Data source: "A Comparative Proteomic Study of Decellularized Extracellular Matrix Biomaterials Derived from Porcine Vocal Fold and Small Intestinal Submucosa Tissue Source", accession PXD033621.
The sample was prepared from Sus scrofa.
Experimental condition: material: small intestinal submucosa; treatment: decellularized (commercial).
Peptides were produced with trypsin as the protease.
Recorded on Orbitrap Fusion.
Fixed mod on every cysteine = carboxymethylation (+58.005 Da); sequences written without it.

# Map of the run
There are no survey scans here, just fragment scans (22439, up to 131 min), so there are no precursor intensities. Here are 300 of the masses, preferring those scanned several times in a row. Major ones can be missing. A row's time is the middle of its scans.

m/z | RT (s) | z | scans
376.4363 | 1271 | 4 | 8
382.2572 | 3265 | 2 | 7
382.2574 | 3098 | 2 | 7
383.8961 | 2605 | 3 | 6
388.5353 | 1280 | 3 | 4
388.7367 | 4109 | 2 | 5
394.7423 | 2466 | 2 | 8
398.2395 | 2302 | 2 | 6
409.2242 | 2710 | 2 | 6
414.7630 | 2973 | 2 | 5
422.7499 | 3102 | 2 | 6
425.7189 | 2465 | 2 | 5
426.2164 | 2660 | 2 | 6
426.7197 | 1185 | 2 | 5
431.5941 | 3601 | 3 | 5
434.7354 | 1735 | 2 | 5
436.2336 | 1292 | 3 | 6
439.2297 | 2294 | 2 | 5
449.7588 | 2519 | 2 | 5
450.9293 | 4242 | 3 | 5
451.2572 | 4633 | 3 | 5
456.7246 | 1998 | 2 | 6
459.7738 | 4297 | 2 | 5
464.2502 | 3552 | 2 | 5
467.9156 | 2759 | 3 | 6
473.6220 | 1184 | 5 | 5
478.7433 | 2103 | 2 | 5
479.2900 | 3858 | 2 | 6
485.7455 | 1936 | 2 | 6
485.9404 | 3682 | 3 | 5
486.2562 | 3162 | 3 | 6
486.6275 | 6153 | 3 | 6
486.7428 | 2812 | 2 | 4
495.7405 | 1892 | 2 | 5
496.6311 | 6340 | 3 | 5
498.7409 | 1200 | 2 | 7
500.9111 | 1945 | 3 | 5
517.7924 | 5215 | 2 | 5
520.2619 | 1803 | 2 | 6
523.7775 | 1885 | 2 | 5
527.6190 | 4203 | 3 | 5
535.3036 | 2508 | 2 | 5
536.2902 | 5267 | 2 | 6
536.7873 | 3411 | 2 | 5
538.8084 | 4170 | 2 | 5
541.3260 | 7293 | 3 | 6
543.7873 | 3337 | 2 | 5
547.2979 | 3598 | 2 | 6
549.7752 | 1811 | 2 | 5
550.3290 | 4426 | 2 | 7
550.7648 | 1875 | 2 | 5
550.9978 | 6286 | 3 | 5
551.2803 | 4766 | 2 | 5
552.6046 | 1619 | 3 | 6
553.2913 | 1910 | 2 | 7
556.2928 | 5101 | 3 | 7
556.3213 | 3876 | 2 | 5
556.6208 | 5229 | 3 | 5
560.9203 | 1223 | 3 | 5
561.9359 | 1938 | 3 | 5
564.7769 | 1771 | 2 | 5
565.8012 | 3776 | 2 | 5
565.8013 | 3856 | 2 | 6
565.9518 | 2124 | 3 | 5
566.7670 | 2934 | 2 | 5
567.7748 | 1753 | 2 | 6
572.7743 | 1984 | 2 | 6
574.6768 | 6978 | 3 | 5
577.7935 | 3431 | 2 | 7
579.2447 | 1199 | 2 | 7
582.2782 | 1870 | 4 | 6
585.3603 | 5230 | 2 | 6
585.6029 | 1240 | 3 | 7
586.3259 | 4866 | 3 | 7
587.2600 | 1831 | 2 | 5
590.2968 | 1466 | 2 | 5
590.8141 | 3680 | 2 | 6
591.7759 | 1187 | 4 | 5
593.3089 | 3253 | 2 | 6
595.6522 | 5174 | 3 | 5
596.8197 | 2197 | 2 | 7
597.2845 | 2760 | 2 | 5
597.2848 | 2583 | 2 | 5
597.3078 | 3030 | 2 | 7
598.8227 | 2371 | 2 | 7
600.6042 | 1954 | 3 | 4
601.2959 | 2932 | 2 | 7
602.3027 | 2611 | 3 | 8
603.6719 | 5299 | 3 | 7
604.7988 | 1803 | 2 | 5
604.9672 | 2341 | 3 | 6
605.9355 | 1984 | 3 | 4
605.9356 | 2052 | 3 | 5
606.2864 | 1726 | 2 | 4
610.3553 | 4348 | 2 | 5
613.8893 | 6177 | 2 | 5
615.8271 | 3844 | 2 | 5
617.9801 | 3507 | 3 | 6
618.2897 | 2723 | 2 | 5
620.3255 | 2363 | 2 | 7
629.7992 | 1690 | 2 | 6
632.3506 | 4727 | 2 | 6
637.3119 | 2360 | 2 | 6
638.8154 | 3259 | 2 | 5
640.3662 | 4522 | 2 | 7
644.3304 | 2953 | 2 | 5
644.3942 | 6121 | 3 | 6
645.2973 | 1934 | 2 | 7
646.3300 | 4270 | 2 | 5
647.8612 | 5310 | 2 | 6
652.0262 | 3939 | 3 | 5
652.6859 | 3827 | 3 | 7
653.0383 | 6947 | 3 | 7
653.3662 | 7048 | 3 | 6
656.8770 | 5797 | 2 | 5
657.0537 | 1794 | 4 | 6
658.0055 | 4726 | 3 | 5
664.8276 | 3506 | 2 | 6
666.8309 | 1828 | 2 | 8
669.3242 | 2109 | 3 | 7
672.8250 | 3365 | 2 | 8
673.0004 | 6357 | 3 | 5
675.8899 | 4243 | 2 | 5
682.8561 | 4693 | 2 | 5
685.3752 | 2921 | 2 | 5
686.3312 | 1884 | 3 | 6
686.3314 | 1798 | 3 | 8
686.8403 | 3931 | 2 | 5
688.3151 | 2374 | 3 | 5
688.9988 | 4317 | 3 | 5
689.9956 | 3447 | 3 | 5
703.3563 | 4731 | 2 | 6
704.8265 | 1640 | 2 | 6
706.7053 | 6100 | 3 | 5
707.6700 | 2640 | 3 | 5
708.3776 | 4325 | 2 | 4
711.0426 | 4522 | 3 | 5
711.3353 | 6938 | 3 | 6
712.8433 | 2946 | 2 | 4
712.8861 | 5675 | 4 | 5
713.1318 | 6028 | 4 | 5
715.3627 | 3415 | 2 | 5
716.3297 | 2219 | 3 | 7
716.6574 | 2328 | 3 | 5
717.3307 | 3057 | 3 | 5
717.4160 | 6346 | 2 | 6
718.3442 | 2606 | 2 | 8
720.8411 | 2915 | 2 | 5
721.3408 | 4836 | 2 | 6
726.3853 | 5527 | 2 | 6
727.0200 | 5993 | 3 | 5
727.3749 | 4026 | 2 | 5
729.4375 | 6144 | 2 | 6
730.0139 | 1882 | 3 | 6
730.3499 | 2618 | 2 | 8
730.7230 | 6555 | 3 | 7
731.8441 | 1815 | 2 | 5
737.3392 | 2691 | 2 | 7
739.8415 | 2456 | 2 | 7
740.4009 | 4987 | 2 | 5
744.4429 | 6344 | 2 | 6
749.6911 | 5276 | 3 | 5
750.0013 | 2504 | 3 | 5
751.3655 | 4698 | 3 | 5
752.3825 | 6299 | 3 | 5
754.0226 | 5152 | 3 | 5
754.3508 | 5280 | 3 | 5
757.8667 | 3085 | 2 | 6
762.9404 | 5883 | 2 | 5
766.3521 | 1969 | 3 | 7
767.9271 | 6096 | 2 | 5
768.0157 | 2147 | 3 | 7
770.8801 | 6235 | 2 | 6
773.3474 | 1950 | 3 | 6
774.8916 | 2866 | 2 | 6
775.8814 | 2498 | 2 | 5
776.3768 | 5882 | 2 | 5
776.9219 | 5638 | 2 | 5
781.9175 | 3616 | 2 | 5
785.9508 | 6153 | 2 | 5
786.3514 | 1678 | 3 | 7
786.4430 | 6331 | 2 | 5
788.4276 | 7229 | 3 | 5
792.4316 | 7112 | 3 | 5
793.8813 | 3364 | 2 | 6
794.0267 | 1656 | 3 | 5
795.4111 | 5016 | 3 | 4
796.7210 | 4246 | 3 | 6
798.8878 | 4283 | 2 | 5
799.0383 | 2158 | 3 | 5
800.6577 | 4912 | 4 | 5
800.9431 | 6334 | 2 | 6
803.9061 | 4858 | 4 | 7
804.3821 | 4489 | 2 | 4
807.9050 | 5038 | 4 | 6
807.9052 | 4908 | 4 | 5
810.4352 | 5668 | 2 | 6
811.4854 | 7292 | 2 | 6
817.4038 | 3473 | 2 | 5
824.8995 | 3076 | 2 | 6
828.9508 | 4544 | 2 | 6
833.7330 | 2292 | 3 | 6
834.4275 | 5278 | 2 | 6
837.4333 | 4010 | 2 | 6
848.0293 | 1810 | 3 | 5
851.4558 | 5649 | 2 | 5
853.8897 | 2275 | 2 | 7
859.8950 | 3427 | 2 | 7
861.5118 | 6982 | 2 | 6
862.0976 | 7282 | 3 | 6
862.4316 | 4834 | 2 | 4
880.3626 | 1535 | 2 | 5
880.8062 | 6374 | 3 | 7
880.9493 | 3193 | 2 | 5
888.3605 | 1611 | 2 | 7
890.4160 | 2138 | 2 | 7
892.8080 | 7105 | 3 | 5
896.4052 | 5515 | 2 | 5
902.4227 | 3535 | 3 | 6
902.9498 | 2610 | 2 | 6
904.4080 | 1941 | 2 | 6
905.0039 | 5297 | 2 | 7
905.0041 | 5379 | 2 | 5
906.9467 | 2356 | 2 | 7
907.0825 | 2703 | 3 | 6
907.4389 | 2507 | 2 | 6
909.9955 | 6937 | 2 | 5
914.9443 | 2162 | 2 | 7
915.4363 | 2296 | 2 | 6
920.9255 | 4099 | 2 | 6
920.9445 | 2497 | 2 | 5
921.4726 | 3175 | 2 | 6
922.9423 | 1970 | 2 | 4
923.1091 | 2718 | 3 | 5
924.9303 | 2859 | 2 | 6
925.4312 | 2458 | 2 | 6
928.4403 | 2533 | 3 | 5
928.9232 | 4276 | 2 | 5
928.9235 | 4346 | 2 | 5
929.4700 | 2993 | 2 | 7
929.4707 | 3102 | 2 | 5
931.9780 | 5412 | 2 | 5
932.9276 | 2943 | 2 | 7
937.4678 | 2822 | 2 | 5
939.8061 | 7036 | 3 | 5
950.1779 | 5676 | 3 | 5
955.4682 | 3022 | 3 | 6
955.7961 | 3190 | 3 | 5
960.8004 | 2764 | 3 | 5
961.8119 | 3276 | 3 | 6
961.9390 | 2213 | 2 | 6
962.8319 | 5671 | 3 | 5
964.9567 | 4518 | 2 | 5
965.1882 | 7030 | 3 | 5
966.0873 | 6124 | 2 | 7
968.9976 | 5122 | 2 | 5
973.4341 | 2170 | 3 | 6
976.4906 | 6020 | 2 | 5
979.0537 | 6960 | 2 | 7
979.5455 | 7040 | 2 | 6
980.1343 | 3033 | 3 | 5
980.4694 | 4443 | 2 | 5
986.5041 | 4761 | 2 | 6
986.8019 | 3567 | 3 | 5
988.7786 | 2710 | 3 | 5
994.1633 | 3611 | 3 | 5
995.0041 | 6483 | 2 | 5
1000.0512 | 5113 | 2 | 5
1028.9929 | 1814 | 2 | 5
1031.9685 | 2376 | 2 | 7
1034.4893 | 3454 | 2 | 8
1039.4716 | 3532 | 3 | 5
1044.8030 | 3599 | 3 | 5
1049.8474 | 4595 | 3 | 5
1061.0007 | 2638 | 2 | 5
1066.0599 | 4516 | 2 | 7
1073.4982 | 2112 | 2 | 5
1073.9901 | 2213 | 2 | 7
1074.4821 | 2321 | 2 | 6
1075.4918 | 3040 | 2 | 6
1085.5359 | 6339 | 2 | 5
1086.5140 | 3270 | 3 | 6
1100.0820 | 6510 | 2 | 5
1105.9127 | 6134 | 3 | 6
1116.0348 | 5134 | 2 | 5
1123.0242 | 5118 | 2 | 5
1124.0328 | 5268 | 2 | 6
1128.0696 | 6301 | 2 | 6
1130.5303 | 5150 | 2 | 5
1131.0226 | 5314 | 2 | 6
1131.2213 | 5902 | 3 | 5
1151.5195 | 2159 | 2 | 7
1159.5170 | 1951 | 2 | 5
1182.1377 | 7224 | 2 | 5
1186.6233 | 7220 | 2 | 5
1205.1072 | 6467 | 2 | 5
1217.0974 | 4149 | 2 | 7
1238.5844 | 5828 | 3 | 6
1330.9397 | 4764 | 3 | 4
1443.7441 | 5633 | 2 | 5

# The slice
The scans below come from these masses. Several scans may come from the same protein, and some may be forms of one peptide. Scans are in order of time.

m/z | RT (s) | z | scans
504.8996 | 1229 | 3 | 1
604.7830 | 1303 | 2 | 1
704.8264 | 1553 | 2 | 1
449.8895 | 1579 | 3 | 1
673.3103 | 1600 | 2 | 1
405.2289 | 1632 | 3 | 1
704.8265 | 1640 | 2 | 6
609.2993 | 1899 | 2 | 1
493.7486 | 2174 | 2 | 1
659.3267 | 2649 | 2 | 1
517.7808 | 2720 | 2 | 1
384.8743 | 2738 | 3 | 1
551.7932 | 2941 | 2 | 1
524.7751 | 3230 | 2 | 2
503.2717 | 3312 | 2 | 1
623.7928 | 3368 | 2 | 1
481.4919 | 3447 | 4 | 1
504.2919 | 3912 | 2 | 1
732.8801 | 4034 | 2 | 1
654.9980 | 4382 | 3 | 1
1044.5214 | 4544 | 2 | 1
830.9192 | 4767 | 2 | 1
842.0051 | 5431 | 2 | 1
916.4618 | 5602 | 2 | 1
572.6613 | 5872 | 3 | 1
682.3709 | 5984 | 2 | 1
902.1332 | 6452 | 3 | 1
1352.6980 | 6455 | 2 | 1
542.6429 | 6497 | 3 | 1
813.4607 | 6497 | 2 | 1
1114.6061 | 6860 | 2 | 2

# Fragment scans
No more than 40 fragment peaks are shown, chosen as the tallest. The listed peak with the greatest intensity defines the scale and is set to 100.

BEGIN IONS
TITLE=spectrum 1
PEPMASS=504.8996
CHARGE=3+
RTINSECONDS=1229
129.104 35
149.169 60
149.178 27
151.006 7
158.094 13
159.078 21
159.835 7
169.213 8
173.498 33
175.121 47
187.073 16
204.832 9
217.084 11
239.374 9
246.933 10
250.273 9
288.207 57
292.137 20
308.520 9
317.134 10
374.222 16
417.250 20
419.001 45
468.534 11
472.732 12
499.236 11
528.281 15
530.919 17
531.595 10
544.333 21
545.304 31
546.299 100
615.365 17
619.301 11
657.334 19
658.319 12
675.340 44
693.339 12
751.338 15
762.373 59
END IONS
Peak assignments: -
Call: no peptide assigned

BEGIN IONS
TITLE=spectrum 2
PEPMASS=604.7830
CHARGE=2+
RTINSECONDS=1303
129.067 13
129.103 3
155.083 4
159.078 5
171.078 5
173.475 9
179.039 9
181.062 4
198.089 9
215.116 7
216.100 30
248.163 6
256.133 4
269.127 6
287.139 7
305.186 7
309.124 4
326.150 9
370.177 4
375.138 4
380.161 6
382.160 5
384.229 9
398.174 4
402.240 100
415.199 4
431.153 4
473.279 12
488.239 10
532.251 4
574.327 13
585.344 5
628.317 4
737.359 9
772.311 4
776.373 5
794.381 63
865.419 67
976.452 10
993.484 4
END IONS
Peak assignments: y2 +TK 248.163, y3 +G 305.186, y4 +P 402.240, y5 +A 473.279, y6 +T 574.327, y7 +M(diox) 737.359, y8 +G 794.381, y9 +A 865.419, y10 +Q 993.484, b2 +GA 129.067, b3 +S 216.100, b5 +QA 415.199, y1-H2O 129.103, y4-H2O 384.229, y8-H2O 776.373, y10-NH3 976.452, y10-H2O(2+) 488.239, y11-NH3(2+) 532.251, b3-H2O 198.089, b4-H2O 326.150, b5-NH3 398.174, internal-PG 155.083, internal-AS 159.078, internal-PGT 256.133, internal-ASQ-H2O 269.127, internal-ASQ 287.139
Call: GASQAGM(diox)TAPGTK (prob. 90%)
From: Calponin-1 (CNN1, Q08092)

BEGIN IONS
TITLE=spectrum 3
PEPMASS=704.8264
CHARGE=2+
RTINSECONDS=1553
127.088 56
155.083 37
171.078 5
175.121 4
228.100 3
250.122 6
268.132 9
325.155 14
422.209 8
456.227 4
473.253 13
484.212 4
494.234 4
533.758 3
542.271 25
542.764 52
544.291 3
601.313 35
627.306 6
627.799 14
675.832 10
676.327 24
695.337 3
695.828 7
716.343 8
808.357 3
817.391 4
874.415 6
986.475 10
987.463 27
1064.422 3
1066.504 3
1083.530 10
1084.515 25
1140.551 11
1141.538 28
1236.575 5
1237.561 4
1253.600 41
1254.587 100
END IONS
Peak assignments: y1 +R 175.121, y10 987.463, y10(2+) 494.234, y11 +P 1084.515, y11(2+) 542.764, y12 +G 1141.538, y13 +P(ox) 1254.587, y13(2+) 627.799, y14(2+) +P 676.327, b2 +GP 155.083, b3 +P(ox) 268.132, b4 +G 325.155, b5 +P 422.209, y4-H2O 456.227, y11-H2O 1066.504, y11-H2O(2+) 533.758, y13-H2O 1236.575, y13-NH3 1237.561, b3-H2O 250.122, a2 127.088, p-H2O(2+) 695.828, internal-P(ox)G 171.078
Call: GPP(ox)GPTGANGP(ox)P(ox)GER (prob. 40%)
From: Collagen type V alpha 3 chain (COL5A3, A0A8D1M359), if the peptide is right

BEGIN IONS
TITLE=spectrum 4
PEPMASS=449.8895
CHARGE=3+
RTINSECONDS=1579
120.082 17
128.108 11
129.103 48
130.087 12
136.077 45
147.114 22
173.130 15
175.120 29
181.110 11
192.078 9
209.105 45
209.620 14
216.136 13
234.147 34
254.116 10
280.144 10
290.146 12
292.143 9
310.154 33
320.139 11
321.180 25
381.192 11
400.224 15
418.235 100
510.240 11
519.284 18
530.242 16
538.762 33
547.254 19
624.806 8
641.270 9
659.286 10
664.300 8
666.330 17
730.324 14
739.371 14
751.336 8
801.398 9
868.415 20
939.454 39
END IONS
Peak assignments: y1 +K 147.114, y2 +S 234.147, y3 +S 321.180, y4 +P 418.235, y4(2+) 209.620, y5 +T 519.284, y7 +GY 739.371, y8 +E 868.415, y9 +A 939.454, y10(2+) +H 538.762, y12(2+) +TA 624.806, b7 666.330, y1-H2O 129.103, y1-NH3 130.087, y2-H2O 216.136, y4-H2O 400.224, y10-NH3(2+) 530.242, a2 173.130, internal-AH-CO 181.110, internal-AH 209.105, internal-AHA 280.144, internal-TAH-H2O 292.143, internal-TAH 310.154, internal-TAHA 381.192, immonium Y 136.077
Call: VTAHAEGYTPSSK (prob. 99%)
From: Adipocyte enhancer-binding protein 1 (AEBP1, A0A8D1M1E4)

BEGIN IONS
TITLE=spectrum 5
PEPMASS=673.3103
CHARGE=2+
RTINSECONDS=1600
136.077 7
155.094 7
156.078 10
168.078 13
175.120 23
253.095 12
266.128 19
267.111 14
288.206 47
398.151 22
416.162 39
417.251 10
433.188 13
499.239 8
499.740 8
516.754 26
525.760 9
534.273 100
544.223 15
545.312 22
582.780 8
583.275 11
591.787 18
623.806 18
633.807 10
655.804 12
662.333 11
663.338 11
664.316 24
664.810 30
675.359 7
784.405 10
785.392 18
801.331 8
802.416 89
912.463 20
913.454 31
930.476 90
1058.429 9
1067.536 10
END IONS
Peak assignments: y1 +R 175.120, y2 +L 288.206, y3 +E 417.251, y4 +Q 545.312, y6 +QE 802.416, y7 +Q 930.476, y8 +H 1067.536, y8(2+) 534.273, y9(2+) +D 591.787, b3 +YDH 416.162, b4 +Q 544.223, b6 +QE 801.331, b8 +QE 1058.429, y6-H2O 784.405, y6-NH3 785.392, y7-H2O 912.463, y7-NH3 913.454, y8-NH3(2+) 525.760, y9-H2O(2+) 582.780, y9-NH3(2+) 583.275, b3-H2O 398.151, p-H2O(2+) 664.316, p-NH3(2+) 664.810, internal-DH 253.095, internal-HQ 266.128, immonium Y 136.077
Call: YDHQQEQELR (prob. 99%)
From: Calponin-1 (CNN1, Q08092)

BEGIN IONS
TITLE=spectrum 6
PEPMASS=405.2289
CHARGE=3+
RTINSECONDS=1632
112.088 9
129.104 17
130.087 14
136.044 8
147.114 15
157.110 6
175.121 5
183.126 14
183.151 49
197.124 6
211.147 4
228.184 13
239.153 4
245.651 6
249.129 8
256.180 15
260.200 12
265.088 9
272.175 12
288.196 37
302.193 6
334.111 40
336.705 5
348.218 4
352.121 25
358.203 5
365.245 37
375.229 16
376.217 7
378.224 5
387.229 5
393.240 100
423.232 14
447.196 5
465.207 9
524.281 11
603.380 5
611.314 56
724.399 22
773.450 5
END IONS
Peak assignments: y1 +K 147.114, y2 +I 260.200, y3 +M(diox) 423.232, y4 +T 524.281, y5 +S 611.314, y6 +I 724.399, b2 +RV 256.180, b3 +H 393.240, b3(2+) 197.124, b4(2+) +P 245.651, b5 +I 603.380, b5(2+) 302.193, y1-H2O 129.104, y1-NH3 130.087, b2-NH3 239.153, b3-H2O 375.229, b3-NH3 376.217, b6-H2O(2+) 336.705, b7-H2O 773.450, b7-H2O(2+) 387.229, a2 228.184, a3 365.245, internal-PI-CO 183.151, internal-PI 211.147, internal-TM(diox) 265.088, internal-STM(diox)-H2O 334.111, internal-STM(diox) 352.121, internal-ISTM(diox) 465.207, immonium R-NH3 112.088
Call: RVHPISTM(diox)IK (prob. 90%)
From: L-lactate dehydrogenase A chain (LDHA, P00339)

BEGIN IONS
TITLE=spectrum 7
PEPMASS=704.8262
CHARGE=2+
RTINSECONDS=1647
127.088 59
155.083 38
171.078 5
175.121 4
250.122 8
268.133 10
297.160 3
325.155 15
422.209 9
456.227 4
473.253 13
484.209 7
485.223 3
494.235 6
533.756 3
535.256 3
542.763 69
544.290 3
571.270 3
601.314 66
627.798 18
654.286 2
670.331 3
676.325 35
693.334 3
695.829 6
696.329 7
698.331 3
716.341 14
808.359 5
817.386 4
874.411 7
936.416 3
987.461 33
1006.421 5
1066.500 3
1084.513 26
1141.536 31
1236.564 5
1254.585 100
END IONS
Peak assignments: y1 +R 175.121, y10 987.461, y10(2+) 494.235, y11 +P 1084.513, y11(2+) 542.763, y12 +G 1141.536, y12(2+) 571.270, y13 +P(ox) 1254.585, y13(2+) 627.798, y14(2+) +P 676.325, b2 +GP 155.083, b3 +P(ox) 268.133, b4 +G 325.155, b5 +P 422.209, y4-H2O 456.227, y10-H2O(2+) 485.223, y11-H2O 1066.500, y11-H2O(2+) 533.756, y13-H2O 1236.564, b3-H2O 250.122, a2 127.088, a4 297.160, p-H2O(2+) 695.829, p-NH3(2+) 696.329, internal-P(ox)G 171.078
Call: GPP(ox)GPTGANGP(ox)P(ox)GER (prob. 40%)
From: Collagen type V alpha 3 chain (COL5A3, A0A8D1M359), if the peptide is right

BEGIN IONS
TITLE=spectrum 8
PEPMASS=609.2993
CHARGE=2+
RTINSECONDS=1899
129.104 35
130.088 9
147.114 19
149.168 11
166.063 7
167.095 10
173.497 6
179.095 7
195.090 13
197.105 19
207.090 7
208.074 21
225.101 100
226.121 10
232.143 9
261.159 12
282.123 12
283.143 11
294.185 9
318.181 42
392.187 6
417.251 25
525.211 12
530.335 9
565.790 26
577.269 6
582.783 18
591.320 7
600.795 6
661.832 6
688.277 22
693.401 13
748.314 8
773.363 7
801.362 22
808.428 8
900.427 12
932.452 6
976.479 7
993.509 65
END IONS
Peak assignments: y1 +K 147.114, y2 +N 261.159, y3 +G 318.181, y4 +V 417.251, y5 +L 530.335, y6 +Y 693.401, y7 +D 808.428, y9 +GQ 993.509, y10(2+) +H 565.790, b2 +SH 225.101, b3 +G 282.123, b5 +QD 525.211, b6 +Y 688.277, b7 +L 801.362, b8 +V 900.427, y1-H2O 129.104, y1-NH3 130.088, y9-NH3 976.479, b2-H2O 207.090, a2 197.105, a7 773.363, p-NH3(2+) 600.795, internal-HG-CO 167.095, internal-HG 195.090, internal-DYL 392.187
Call: SHGQDYLVGNK (prob. 99%)
From: Glutathione S-transferase (Q29057)

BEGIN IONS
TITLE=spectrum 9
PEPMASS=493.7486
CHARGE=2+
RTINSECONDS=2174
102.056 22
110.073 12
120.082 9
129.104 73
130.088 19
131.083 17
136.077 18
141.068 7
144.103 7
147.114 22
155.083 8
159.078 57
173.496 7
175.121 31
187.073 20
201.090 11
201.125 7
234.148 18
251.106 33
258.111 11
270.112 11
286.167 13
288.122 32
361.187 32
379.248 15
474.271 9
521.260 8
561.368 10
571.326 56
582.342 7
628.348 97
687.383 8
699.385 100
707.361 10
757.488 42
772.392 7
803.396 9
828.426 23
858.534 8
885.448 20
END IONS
Peak assignments: y1 +R 175.121, y3 +GE 361.187, y4 +L 474.271, y5 +P 571.326, y5(2+) 286.167, y6 +G 628.348, y7 +A 699.385, y8 +E 828.426, y9 +G 885.448, b2 +TG 159.078, b3 +E 288.122, b2-H2O 141.068, b3-H2O 270.112, a2 131.083, internal-GP 155.083, internal-GE 187.073, internal-EA 201.090, internal-GEA 258.111, immonium E 102.056
Call: TGEAGPLGER (prob. 99%)
From: Collagen type V alpha 3 chain (COL5A3, A0A8D1M359)

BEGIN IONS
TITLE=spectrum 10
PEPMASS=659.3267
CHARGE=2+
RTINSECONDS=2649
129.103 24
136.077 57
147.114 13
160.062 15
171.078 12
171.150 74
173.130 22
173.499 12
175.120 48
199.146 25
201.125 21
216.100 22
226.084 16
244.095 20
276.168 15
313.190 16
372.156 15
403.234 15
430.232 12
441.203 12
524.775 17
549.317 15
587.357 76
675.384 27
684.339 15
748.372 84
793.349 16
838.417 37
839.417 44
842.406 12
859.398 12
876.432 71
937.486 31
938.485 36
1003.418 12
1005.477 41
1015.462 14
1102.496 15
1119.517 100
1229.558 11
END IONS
Peak assignments: y1 +R 175.120, y2 +T 276.168, y5 +PTI 587.357, y6 +C 748.372, y7 +Q 876.432, y8 +E 1005.477, y9 +N 1119.517, b2 +VV 199.146, b3 +N 313.190, y7-NH3 859.398, y9-NH3 1102.496, a2 171.150, internal-NE-CO 216.100, internal-NE-H2O 226.084, internal-NE 244.095, internal-NEQ 372.156
Call: VVNEQCPTITR (prob. 99%)
From: Adipocyte enhancer-binding protein 1 (AEBP1, A0A8D1M1E4)

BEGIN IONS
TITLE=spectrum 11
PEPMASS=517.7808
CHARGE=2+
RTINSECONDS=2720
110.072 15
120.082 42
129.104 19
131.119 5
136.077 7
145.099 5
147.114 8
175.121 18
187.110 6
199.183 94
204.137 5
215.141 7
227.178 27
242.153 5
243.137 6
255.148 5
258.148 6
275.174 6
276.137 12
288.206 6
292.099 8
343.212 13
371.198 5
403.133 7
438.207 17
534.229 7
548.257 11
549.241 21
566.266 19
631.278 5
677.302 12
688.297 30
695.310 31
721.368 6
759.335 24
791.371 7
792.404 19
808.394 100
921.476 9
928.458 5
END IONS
Peak assignments: y1 +K 147.114, y2 +Q 275.174, y3 +M(diox) 438.207, y4 +Q 566.266, y5 +E 695.310, y6 +L 808.394, y7 +I 921.476, b2 +LI 227.178, y1-H2O 129.104, y2-NH3 258.148, y4-H2O 548.257, y4-NH3 549.241, y5-H2O 677.302, y6-NH3 791.371, a2 199.183, internal-LE-CO 215.141, internal-LE 243.137, internal-QM(diox) 292.099, internal-LEQ 371.198, internal-LEQM(diox) 534.229
Call: LILEQM(diox)QK (prob. 90%)
From: Stress-induced-phosphoprotein 1 (STIP1, A0A8D1PI28)

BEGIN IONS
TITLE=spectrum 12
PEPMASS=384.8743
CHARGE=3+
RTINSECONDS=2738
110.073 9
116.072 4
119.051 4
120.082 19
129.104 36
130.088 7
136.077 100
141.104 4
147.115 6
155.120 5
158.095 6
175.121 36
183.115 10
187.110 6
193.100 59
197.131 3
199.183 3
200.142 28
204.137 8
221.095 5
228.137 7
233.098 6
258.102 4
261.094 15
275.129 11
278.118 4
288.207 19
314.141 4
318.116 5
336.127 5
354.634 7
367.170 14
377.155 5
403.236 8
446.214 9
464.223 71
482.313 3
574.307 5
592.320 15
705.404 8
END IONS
Peak assignments: y1 +K 147.115, y2 +G 204.137, y3 +M(diox) 367.170, y4 +P 464.223, y5 +K 592.320, y6 +L 705.404, b2 +GY 221.095, y1-H2O 129.104, y1-NH3 130.088, y2-NH3 187.110, y4-H2O 446.214, b3-NH3 318.116, a2 193.100, internal-NL-CO 200.142, internal-NL 228.137, internal-PM(diox)-CO 233.098, internal-PM(diox) 261.094, internal-YN 278.118, immonium Y 136.077
Call: GYNLLKPM(diox)GK (prob. 90%)
From: Synaptic vesicle membrane protein VAT-1 homolog (VAT1, A0A8D0YLH0)

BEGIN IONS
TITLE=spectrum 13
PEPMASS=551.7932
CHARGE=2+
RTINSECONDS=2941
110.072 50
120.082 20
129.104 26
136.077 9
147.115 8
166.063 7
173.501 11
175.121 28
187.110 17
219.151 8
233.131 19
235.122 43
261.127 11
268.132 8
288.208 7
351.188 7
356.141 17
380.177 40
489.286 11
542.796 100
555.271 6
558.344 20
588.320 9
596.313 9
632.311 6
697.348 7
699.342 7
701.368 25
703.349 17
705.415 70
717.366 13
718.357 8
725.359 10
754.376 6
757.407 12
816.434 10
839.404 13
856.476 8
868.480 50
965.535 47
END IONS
Peak assignments: y1 +R 175.121, y6 558.344, y7 +F 705.415, y8 +Y 868.480, y9 +P 965.535, b2 +HP 235.122, b3-H2O 380.177, b7-H2O 754.376, p-H2O(2+) 542.796, internal-PY-CO 233.131, internal-PY 261.127, immonium H 110.072, immonium F 120.082, immonium Y 136.077
Call: HPYFGAVVGR (prob. 99%)
From: Galactose mutarotase (GALM, Q9GKX6)

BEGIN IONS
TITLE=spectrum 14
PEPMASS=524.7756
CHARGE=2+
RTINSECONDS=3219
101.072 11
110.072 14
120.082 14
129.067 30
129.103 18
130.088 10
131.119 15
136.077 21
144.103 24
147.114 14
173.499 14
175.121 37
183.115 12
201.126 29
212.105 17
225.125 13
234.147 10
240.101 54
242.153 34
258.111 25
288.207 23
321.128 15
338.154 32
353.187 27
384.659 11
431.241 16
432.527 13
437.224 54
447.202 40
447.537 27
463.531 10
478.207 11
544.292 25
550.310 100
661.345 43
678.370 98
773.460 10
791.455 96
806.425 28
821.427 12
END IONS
Peak assignments: y1 +R 175.121, y2 +M(diox) 338.154, y3 +V 437.224, y4 +L 550.310, y5 +Q 678.370, y6 +L 791.455, b2 +EQ 258.111, y2-NH3 321.128, y5-NH3 661.345, b2-H2O 240.101, b3-H2O 353.187, internal-QL 242.153, immonium Q 101.072
Call: EQLQLVM(diox)R (prob. 90%)
From: MYB binding protein 1a (MYBBP1A, A0A286ZYY8)

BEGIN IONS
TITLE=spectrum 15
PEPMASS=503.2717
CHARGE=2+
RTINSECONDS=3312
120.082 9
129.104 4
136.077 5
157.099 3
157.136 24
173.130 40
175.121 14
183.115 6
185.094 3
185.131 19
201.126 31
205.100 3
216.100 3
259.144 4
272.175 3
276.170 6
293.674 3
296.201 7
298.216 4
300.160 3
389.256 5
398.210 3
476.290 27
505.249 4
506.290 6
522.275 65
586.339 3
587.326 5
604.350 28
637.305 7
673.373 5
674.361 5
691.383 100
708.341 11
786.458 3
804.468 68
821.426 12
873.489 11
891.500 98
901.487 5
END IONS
Peak assignments: y1 +R 175.121, y4 +PSY 522.275, y5 +D 637.305, y6 +A 708.341, y7 +L 821.426, b2 +AL 185.131, b3 +L 298.216, y4-NH3 505.249, a2 157.136, internal-LAD 300.160, immonium Y 136.077
Call: ALLADPSYR (prob. 99%)
From: Stress-induced-phosphoprotein 1 (STIP1, A0A8D1PI28)
Likely co-fragmented peptide: ISLSQSLTR, 2+, precursor 502.79. Ions: b2 201.126, y2 276.170, y3 389.256, y4 476.290, y5 604.350, y6 691.383, y7 804.468, y8 891.500

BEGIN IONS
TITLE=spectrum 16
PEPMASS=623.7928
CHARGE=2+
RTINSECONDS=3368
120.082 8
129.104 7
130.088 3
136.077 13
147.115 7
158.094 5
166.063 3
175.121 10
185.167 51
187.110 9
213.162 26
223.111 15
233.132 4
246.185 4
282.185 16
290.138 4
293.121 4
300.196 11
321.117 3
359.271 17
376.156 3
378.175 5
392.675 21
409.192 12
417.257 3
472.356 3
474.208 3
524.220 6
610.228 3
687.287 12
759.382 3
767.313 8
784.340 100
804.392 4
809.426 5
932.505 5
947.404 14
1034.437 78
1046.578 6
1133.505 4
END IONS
Peak assignments: y1 +R 175.121, y3 +M(diox)A 409.192, y4 +D 524.220, y5 +Y 687.287, y6 +P 784.340, y6(2+) 392.675, y7 +Y 947.404, y7(2+) 474.208, y8 +S 1034.437, y9 +V 1133.505, b2 +LV 213.162, b3 +S 300.196, y1-NH3 158.094, y6-NH3 767.313, b3-H2O 282.185, a2 185.167, internal-VS 187.110, internal-PYD 376.156, internal-PYDM(diox)A 610.228, immonium Y 136.077
Call: LVSYPYDM(diox)AR (prob. 85%)
From: Adipocyte enhancer-binding protein 1 (AEBP1, A0A8D1M1E4)

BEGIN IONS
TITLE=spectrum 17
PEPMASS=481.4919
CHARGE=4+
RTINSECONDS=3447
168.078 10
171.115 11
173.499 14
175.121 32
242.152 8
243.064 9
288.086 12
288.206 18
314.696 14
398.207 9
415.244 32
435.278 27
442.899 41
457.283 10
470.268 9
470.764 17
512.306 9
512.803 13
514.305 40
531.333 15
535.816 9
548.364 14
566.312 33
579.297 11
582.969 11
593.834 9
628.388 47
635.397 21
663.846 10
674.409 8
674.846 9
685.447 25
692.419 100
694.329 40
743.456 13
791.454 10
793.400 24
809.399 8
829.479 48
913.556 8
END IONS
Peak assignments: y1 +R 175.121, y2 +L 288.206, y3 +F 435.278, y4 +L 548.364, y5 +S 635.397, y6 +G 692.419, y7 +H 829.479, y7(2+) 415.244, y9(2+) +LQ 535.816, y11(2+) +M(diox)D 674.846, y4-NH3 531.333, y6-H2O 674.409, y8-H2O(2+) 470.268, y8-NH3(2+) 470.764, internal-LQ 242.152
Call: LKGEM(ox)M(diox)DLQHGSLFLR (prob. 85%)
From: L-lactate dehydrogenase A chain (LDHA, P00339)

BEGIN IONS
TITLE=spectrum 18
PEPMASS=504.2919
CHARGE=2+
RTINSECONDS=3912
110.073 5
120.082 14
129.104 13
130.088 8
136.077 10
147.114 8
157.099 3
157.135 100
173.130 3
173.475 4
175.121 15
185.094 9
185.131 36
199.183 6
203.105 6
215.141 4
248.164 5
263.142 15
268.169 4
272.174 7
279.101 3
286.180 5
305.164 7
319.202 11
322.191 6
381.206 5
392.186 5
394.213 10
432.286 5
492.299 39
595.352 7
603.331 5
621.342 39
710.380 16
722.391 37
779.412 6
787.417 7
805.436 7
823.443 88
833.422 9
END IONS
Peak assignments: y1 +K 147.114, y2 +T 248.164, y3 +A 319.202, y4 +I 432.286, y5 +Y 595.352, y6 +N(deam) 710.380, b2 +AI 185.131, y1-H2O 129.104, y1-NH3 130.088, a2 157.135, internal-IAT-H2O 268.169, internal-N(deam)Y 279.101, internal-IAT 286.180, internal-LN(deam)Y 392.186, immonium Y 136.077
Call: AILN(deam)YIATK (prob. 99%)
From: Glutathione S-transferase (Q29057)

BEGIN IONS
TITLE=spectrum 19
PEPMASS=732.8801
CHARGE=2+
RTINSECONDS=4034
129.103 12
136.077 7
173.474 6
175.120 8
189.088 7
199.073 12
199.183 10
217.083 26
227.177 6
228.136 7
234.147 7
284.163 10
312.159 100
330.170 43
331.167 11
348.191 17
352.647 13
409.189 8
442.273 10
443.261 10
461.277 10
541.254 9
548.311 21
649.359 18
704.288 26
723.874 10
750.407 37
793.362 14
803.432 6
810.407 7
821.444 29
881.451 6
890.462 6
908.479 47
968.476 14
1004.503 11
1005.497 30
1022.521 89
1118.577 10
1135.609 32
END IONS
Peak assignments: y2 +SK 234.147, y3 +N 348.191, y4 +L 461.277, y5 +S 548.311, y6 +T 649.359, y7 +T 750.407, y8 +A 821.444, y9 +S 908.479, y10 +N 1022.521, y11 +L 1135.609, b2 +DT 217.083, b3 +L 330.170, b10 1004.503, y1-H2O 129.103, y3-NH3 331.167, y8-H2O 803.432, y9-H2O 890.462, y10-NH3 1005.497, y11-NH3 1118.577, b2-H2O 199.073, b3-H2O 312.159, a2 189.088, internal-LL-CO 199.183, internal-LL 227.177, internal-LN 228.136, internal-TLLN 442.273
Call: DTLLNSATTSLNSK (prob. 99%)
From: T-complex protein 1 subunit delta (CCT4, A0A8D0WWU0)

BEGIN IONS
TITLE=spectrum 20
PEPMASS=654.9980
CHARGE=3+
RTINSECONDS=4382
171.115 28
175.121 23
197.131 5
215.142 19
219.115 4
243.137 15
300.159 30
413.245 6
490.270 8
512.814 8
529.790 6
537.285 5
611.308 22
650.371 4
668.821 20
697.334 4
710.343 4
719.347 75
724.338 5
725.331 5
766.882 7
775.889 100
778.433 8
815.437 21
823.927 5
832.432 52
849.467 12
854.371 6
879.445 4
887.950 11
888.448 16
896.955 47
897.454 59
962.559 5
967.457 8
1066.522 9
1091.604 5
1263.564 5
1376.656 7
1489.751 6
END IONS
Peak assignments: y1 +R 175.121, y4 +LSD 490.270, y7 +PVE 815.437, y9(2+) +SR 529.790, y10(2+) +M(diox) 611.308, y11(2+) +D 668.821, y12(2+) +T 719.347, y13(2+) +L 775.889, y14(2+) +I 832.432, y15(2+) +E 896.955, b2 +GI 171.115, b3 +E 300.159, b4 +I 413.245, y12-H2O(2+) 710.343, y13-H2O(2+) 766.882, y15-H2O(2+) 887.950, y15-NH3(2+) 888.448, internal-PV 197.131, internal-LT 215.142, internal-IE 243.137, y15(2+) isotope 897.454
Call: GIEILTDM(diox)SRPVELSDR (prob. 90%)
From: T-complex protein 1 subunit delta (CCT4, A0A8D0WWU0)

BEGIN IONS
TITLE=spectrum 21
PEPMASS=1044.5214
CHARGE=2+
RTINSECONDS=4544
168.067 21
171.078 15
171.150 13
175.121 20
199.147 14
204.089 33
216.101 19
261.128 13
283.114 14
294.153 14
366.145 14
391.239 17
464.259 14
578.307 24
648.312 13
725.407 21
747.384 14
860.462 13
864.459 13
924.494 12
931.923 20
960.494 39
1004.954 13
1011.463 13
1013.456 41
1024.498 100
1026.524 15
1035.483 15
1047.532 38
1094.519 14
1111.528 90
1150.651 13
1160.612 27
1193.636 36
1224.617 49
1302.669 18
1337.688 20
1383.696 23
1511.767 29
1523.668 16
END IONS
Peak assignments: y2 +M(ox)K 294.153, y4 +AV 464.259, y5 +N 578.307, y9 1024.498, y10 +S 1111.528, y11 +L 1224.617, y12 +L 1337.688, y14 +SS 1511.767, b2 +VV 199.147, b8 864.459, y7-NH3 747.384, y9-CH4SO 960.494, y10-CH4SO 1047.532, y11-CH4SO 1160.612, a2 171.150, internal-SQ 216.101
Call: VVSQYSSLLSPM(diox)SVNAVM(ox)K (prob. 85%)
From: T-complex protein 1 subunit delta (CCT4, A0A8D0WWU0)

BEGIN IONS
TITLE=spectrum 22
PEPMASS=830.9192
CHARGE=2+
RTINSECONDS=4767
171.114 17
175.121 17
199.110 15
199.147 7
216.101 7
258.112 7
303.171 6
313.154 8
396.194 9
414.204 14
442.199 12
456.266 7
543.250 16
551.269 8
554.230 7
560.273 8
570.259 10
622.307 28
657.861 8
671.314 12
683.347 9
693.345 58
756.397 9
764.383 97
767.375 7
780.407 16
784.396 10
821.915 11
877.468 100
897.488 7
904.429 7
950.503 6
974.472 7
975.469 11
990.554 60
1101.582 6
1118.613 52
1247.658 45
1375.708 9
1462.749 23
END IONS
Peak assignments: y1 +R 175.121, y5 551.269, y6 +A 622.307, y7 +A 693.345, y8 +A 764.383, y9 +L 877.468, y10 +L 990.554, y11 +Q 1118.613, y12 +E 1247.658, y13 +Q 1375.708, y14 +S 1462.749, y15(2+) +P 780.407, b2 +TP 199.110, b4 +SQ 414.204, b5 +E 543.250, b6 +Q 671.314, b7 +L 784.396, b8 +L 897.488, y11-NH3 1101.582, b4-H2O 396.194, b9-H2O 950.503, a2 171.114, a7 756.397, internal-SQ 216.101, internal-QE 258.112, internal-PSQ 313.154, internal-PSQE 442.199, internal-PSQEQ 570.259, internal-PSQEQL 683.347
Call: TPSQEQLLAAAM(diox)AAAR (prob. 85%)
From: Adipocyte enhancer-binding protein 1 (AEBP1, A0A8D1M1E4)

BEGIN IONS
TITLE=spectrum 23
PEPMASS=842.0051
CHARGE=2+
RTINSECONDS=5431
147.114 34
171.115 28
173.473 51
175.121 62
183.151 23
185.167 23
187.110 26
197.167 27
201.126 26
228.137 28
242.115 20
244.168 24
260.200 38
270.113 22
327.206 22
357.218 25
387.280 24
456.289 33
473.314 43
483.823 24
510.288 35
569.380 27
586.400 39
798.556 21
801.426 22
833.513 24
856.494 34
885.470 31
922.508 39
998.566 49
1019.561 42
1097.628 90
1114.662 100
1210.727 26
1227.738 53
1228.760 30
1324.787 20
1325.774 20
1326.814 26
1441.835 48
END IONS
Peak assignments: y1 +K 147.114, y2 +L 260.200, y4 +NV 473.314, y5 +I 586.400, y7 +LV 798.556, y10 +SND 1114.662, y11 +L 1227.738, y12 +V 1326.814, y13 +D 1441.835, b3 +KLD 357.218, b4 +V 456.289, b5 +L 569.380, b8 +SND 885.470, b9 +L 998.566, b10 +V 1097.628, b11 +I 1210.727, p-NH3(2+) 833.513, internal-LS 201.126, internal-IN 228.137, internal-VIN 327.206
Call: KLDVLSNDLVINVLK (prob. 99%)
From: Fructose-1,6-bisphosphatase 1 (FBP1, P00636)

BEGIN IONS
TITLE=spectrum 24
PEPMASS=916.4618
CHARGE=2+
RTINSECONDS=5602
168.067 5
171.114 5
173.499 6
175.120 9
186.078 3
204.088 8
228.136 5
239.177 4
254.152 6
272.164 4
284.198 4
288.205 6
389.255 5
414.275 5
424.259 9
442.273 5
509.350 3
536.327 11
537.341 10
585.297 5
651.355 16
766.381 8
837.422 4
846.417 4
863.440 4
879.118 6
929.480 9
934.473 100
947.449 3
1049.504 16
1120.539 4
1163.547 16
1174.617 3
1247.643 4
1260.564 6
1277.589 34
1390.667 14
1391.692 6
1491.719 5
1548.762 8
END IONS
Peak assignments: y1 +R 175.120, y2 +L 288.205, y3 +T 389.255, y4 +F 536.327, y5 +D 651.355, y6 +D 766.381, y7 +A 837.422, y8 +P 934.473, y9 +D 1049.504, y10 +N 1163.547, y11 +N 1277.589, y12 +L 1390.667, y13 +T 1491.719, y14 +G 1548.762, b2 +GL 171.114, b3 +L 284.198, b5 +GT 442.273, y11-NH3 1260.564, b5-H2O 424.259, b6-H2O 537.341, a5 414.275, internal-LN 228.136, internal-LGT-H2O 254.152, internal-LGT 272.164
Call: GLLGTLNNDPADDFTLR (prob. 99%)
From: Sushi domain containing 2 (SUSD2, A0A4X1V3R3)

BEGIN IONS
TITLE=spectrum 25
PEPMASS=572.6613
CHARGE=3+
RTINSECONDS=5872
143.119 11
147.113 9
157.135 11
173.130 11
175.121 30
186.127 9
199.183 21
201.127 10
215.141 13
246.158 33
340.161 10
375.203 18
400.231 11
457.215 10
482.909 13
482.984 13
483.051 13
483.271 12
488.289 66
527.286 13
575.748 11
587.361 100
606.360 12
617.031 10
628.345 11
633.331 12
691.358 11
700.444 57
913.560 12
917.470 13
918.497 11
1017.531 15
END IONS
Peak assignments: y1 +R 175.121, y2 +A 246.158, y3 +E 375.203, y4 +L 488.289, y5 +V 587.361, y6 +L 700.444, y8 +NV 913.560, b5 633.331, b8 +GIN 917.470, a2 199.183
Call: LLNEYGINVLVLEAR (prob. 99%)
From: Amine oxidase [flavin-containing] A (MAOA, Q6Q2J0)

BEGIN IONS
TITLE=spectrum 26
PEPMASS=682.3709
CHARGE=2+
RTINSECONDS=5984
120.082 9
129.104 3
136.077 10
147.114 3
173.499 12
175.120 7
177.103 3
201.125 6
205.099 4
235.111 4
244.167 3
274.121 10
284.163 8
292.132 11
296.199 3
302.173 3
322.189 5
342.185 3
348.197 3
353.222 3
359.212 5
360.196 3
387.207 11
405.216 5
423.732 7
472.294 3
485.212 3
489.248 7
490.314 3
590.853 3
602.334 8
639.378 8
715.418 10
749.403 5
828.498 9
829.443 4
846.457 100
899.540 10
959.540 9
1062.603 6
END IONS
Peak assignments: y1 +R 175.120, y2 +F 322.189, y6 749.403, y7 +P 846.457, y7(2+) 423.732, y8 +L 959.540, b2 +GF 205.099, b3 +S 292.132, b4 +L 405.216, b3-H2O 274.121, b4-H2O 387.207, a2 177.103, internal-SL 201.125, internal-FS 235.111, internal-FSL 348.197, immonium F 120.082
Call: GFSLLPGLQEFR (prob. 99%)
From: Angiotensinogen (A0A8D0SIG4)

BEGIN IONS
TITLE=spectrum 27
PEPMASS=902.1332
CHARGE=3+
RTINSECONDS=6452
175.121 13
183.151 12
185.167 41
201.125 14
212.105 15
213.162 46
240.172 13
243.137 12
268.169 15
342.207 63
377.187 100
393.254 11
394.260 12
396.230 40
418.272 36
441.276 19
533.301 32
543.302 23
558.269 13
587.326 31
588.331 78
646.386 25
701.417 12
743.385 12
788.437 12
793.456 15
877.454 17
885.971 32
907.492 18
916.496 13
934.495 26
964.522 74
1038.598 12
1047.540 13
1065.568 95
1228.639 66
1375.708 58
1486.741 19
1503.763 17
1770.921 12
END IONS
Peak assignments: y4 418.272, y5 +D 533.301, y6 +L 646.386, y7 +F 793.456, y8 +N 907.492, y9 +G 964.522, y10 +T 1065.568, y11 +Y 1228.639, y12 +F 1375.708, y13 +Q 1503.763, y16 +PGI 1770.921, y16(2+) 885.971, b2 +VL 213.162, b3 +E 342.207, b4 +V 441.276, b8 934.495, y4-NH3(2+) 201.125, y13-NH3 1486.741, y13-H2O(2+) 743.385, y16-NH3(2+) 877.454, b7-H2O 788.437, b8-H2O 916.496, a2 185.167, internal-LE 243.137, internal-PGI 268.169, internal-QPGI 396.230, internal-PGIQF 543.302
Call: VLEVYTTQPGIQFYTGNFLDGTLK (prob. 99%)
From: Galactose mutarotase (GALM, Q9GKX6)

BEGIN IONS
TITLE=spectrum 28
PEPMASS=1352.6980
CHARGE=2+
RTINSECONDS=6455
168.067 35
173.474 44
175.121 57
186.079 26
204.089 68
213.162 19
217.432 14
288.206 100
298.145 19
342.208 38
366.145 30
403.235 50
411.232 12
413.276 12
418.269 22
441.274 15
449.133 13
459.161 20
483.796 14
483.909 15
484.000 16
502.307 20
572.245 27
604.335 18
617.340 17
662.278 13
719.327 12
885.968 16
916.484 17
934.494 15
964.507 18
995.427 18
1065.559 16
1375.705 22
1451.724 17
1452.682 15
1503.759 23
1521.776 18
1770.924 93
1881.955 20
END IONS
The same neutral mass as scan 27, in a different charge state and at about the same time. Recurring here: that scan's b8, y4, y9, y10, y12, y13, y16 and y16(2+).
Peak assignments: y4 418.269, y9 964.507, y10 +T 1065.559, y12 +FY 1375.705, y13 +Q 1503.759, y16 +PGI 1770.924, y16(2+) 885.968, b2 +VL 213.162, b3 +E 342.208, b4 +V 441.274, b5 +Y 604.335, b8 +TTQ 934.494, y17-NH3 1881.955, b8-H2O 916.484, a4 413.276
Call: VLEVYTTQPGIQFYTGNFLDGTLK (prob. 90%)
From: Galactose mutarotase (GALM, Q9GKX6)

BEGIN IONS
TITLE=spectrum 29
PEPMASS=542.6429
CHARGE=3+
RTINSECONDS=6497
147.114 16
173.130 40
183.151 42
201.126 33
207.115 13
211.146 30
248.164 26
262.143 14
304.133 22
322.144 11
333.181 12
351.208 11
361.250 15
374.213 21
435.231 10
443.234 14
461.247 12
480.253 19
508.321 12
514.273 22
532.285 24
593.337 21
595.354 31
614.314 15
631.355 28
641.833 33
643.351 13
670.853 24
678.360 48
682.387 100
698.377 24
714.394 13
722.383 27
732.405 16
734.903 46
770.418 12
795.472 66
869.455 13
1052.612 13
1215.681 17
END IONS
Peak assignments: y1 +K 147.114, y2 +T 248.164, y3 +L 361.250, y4 +F 508.321, y5 +S 595.354, y6 +S 682.387, y7 +L 795.472, y10 +SAV 1052.612, y11 +Y 1215.681, b2 +VT 201.126, b7 732.405, y6-NH3(2+) 333.181, b6-H2O 643.351, b7-H2O 714.394, a2 173.130, internal-PI-CO 183.151, internal-PI 211.146, internal-YSA-H2O 304.133, internal-YSA 322.144, internal-PIY 374.213, internal-IYSA 435.231, internal-PIYS 461.247, internal-PIYSA 532.285, internal-PIYSAV 631.355
Call: VTPIYSAVLSSFLTK (prob. 99%)
From: MYB binding protein 1a (MYBBP1A, A0A286ZYY8)

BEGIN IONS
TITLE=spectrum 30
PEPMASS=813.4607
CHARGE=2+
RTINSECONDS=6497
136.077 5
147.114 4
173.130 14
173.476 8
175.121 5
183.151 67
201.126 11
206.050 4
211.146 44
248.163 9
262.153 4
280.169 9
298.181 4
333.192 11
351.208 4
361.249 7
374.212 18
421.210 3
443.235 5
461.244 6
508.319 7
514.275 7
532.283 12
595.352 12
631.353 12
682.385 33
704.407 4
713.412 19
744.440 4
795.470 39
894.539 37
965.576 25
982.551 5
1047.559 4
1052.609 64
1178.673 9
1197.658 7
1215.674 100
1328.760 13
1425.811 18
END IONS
Same neutral mass as scan 29, at another charge and at about the same time. The peaks in common include that scan's y2, y3, y4, y5, y6, y7, y10 and y11.
Peak assignments: y1 +K 147.114, y2 +T 248.163, y3 +L 361.249, y4 +F 508.319, y5 +S 595.352, y6 +S 682.385, y7 +L 795.470, y8 +V 894.539, y9 +A 965.576, y10 +S 1052.609, y11 +Y 1215.674, y12 +I 1328.760, y13 +P 1425.811, y13(2+) 713.412, b2 +VT 201.126, b3 +P 298.181, y11-H2O 1197.658, y13-H2O(2+) 704.407, b3-H2O 280.169, a2 173.130, internal-PI-CO 183.151, internal-PI 211.146, internal-PIY 374.212, internal-YSAV 421.210, internal-PIYS 461.244, internal-PIYSA 532.283, internal-PIYSAV 631.353, immonium Y 136.077
Call: VTPIYSAVLSSFLTK (prob. 99%)
From: MYB binding protein 1a (MYBBP1A, A0A286ZYY8)

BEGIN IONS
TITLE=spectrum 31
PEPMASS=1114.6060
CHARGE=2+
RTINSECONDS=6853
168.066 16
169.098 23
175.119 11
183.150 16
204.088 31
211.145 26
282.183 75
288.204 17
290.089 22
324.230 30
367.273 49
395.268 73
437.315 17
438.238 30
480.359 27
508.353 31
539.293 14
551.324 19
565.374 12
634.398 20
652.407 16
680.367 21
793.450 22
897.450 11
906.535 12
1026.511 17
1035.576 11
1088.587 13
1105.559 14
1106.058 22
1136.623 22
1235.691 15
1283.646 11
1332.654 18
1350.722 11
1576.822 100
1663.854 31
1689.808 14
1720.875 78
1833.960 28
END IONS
Peak assignments: y3 +YQK 438.238, y4 +I 551.324, y5 +E 680.367, y6 +L 793.450, y7 +L 906.535, y8 +E 1035.576, y9 +T 1136.623, y10 +V 1235.691, y11 +D 1350.722, y13 +PE 1576.822, y14 +S 1663.854, y15 +G 1720.875, y16 +L 1833.960, b2 +AP 169.098, b3 +I 282.183, b4 +I 395.268, b5 +L 508.353, b6 +G 565.374, b7 +S 652.407, b7-H2O 634.398, a4 367.273, a5 480.359, internal-PI-CO 183.150, internal-PI 211.145, internal-PII 324.230, internal-PIIL 437.315
Call: APIILGSPEDVTELLEIYQK (prob. 99%)
From: Fructose-1,6-bisphosphatase 1 (FBP1, P00636)

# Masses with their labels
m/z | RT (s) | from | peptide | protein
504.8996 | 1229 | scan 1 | unknown | -
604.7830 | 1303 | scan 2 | GASQAGM(diox)TAPGTK | CNN1
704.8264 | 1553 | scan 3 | GPP(ox)GPTGANGP(ox)P(ox)GER (only a guess) | COL5A3, if the peptide is right
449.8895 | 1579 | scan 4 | VTAHAEGYTPSSK | AEBP1
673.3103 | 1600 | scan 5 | YDHQQEQELR | CNN1
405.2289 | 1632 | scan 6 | RVHPISTM(diox)IK | LDHA
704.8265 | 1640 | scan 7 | GPP(ox)GPTGANGP(ox)P(ox)GER (only a guess) | COL5A3, if the peptide is right
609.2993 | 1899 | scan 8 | SHGQDYLVGNK | Glutathione S-transferase (Q29057)
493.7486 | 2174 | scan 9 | TGEAGPLGER | COL5A3
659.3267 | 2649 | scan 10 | VVNEQCPTITR | AEBP1
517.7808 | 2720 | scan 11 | LILEQM(diox)QK | STIP1
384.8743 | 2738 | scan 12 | GYNLLKPM(diox)GK | VAT1
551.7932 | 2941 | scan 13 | HPYFGAVVGR | GALM
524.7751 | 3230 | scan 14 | EQLQLVM(diox)R | MYBBP1A
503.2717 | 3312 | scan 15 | ALLADPSYR | STIP1
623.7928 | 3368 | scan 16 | LVSYPYDM(diox)AR | AEBP1
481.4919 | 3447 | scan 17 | LKGEM(ox)M(diox)DLQHGSLFLR | LDHA
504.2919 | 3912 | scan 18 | AILN(deam)YIATK | Glutathione S-transferase (Q29057)
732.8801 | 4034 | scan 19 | DTLLNSATTSLNSK | CCT4
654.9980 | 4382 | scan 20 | GIEILTDM(diox)SRPVELSDR | CCT4
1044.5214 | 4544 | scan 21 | VVSQYSSLLSPM(diox)SVNAVM(ox)K | CCT4
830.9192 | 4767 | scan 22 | TPSQEQLLAAAM(diox)AAAR | AEBP1
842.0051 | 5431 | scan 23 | KLDVLSNDLVINVLK | FBP1
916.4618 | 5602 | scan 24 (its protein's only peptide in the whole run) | GLLGTLNNDPADDFTLR | SUSD2 (rests on one peptide)
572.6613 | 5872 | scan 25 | LLNEYGINVLVLEAR | MAOA
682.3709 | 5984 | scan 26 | GFSLLPGLQEFR | Angiotensinogen (A0A8D0SIG4)
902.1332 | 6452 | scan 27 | VLEVYTTQPGIQFYTGNFLDGTLK | GALM
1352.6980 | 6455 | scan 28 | VLEVYTTQPGIQFYTGNFLDGTLK | GALM
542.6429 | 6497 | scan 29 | VTPIYSAVLSSFLTK | MYBBP1A
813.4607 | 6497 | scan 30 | VTPIYSAVLSSFLTK | MYBBP1A
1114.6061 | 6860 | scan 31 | APIILGSPEDVTELLEIYQK | FBP1

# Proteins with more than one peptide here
- Scans 2 and 5: 2 peptides of Calponin-1 (CNN1, Q08092). These scans cover residues 26-35 and 213-225 of its 297 residues.
- Scans 4, 10, 16 and 22: 4 peptides of Adipocyte enhancer-binding protein 1 (AEBP1, A0A8D1M1E4). These scans cover residues 643-653, 835-860 and 1020-1032 of its 1206 residues.
- Scans 6 and 17: 2 peptides of L-lactate dehydrogenase A chain (LDHA, P00339). These scans cover residues 58-73 and 269-278 of its 332 residues.
- Scans 8 and 18: 2 peptides of Glutathione S-transferase (Q29057). These scans cover residues 70-78 and 142-152 of its 223 residues.
- Scans 11 and 15: 2 peptides of Stress-induced-phosphoprotein 1 (STIP1, A0A8D1PI28). These scans cover residues 145-153 and 506-513 of its 543 residues.
- Scans 13, 27 and 28: 2 peptides of Galactose mutarotase (GALM, Q9GKX6). These scans cover residues 69-78 and 268-291 of its 342 residues.
- Scans 14, 29 and 30: 2 peptides of MYB binding protein 1a (MYBBP1A, A0A286ZYY8). These scans cover residues 323-330 and 1070-1084 of its 1594 residues.
- Scans 19, 20 and 21: 3 peptides of T-complex protein 1 subunit delta (CCT4, A0A8D0WWU0). These scans cover residues 144-193 of its 539 residues.
- Scans 23 and 31: 2 peptides of Fructose-1,6-bisphosphatase 1 (FBP1, P00636). These scans cover residues 73-87 and 315-334 of its 338 residues.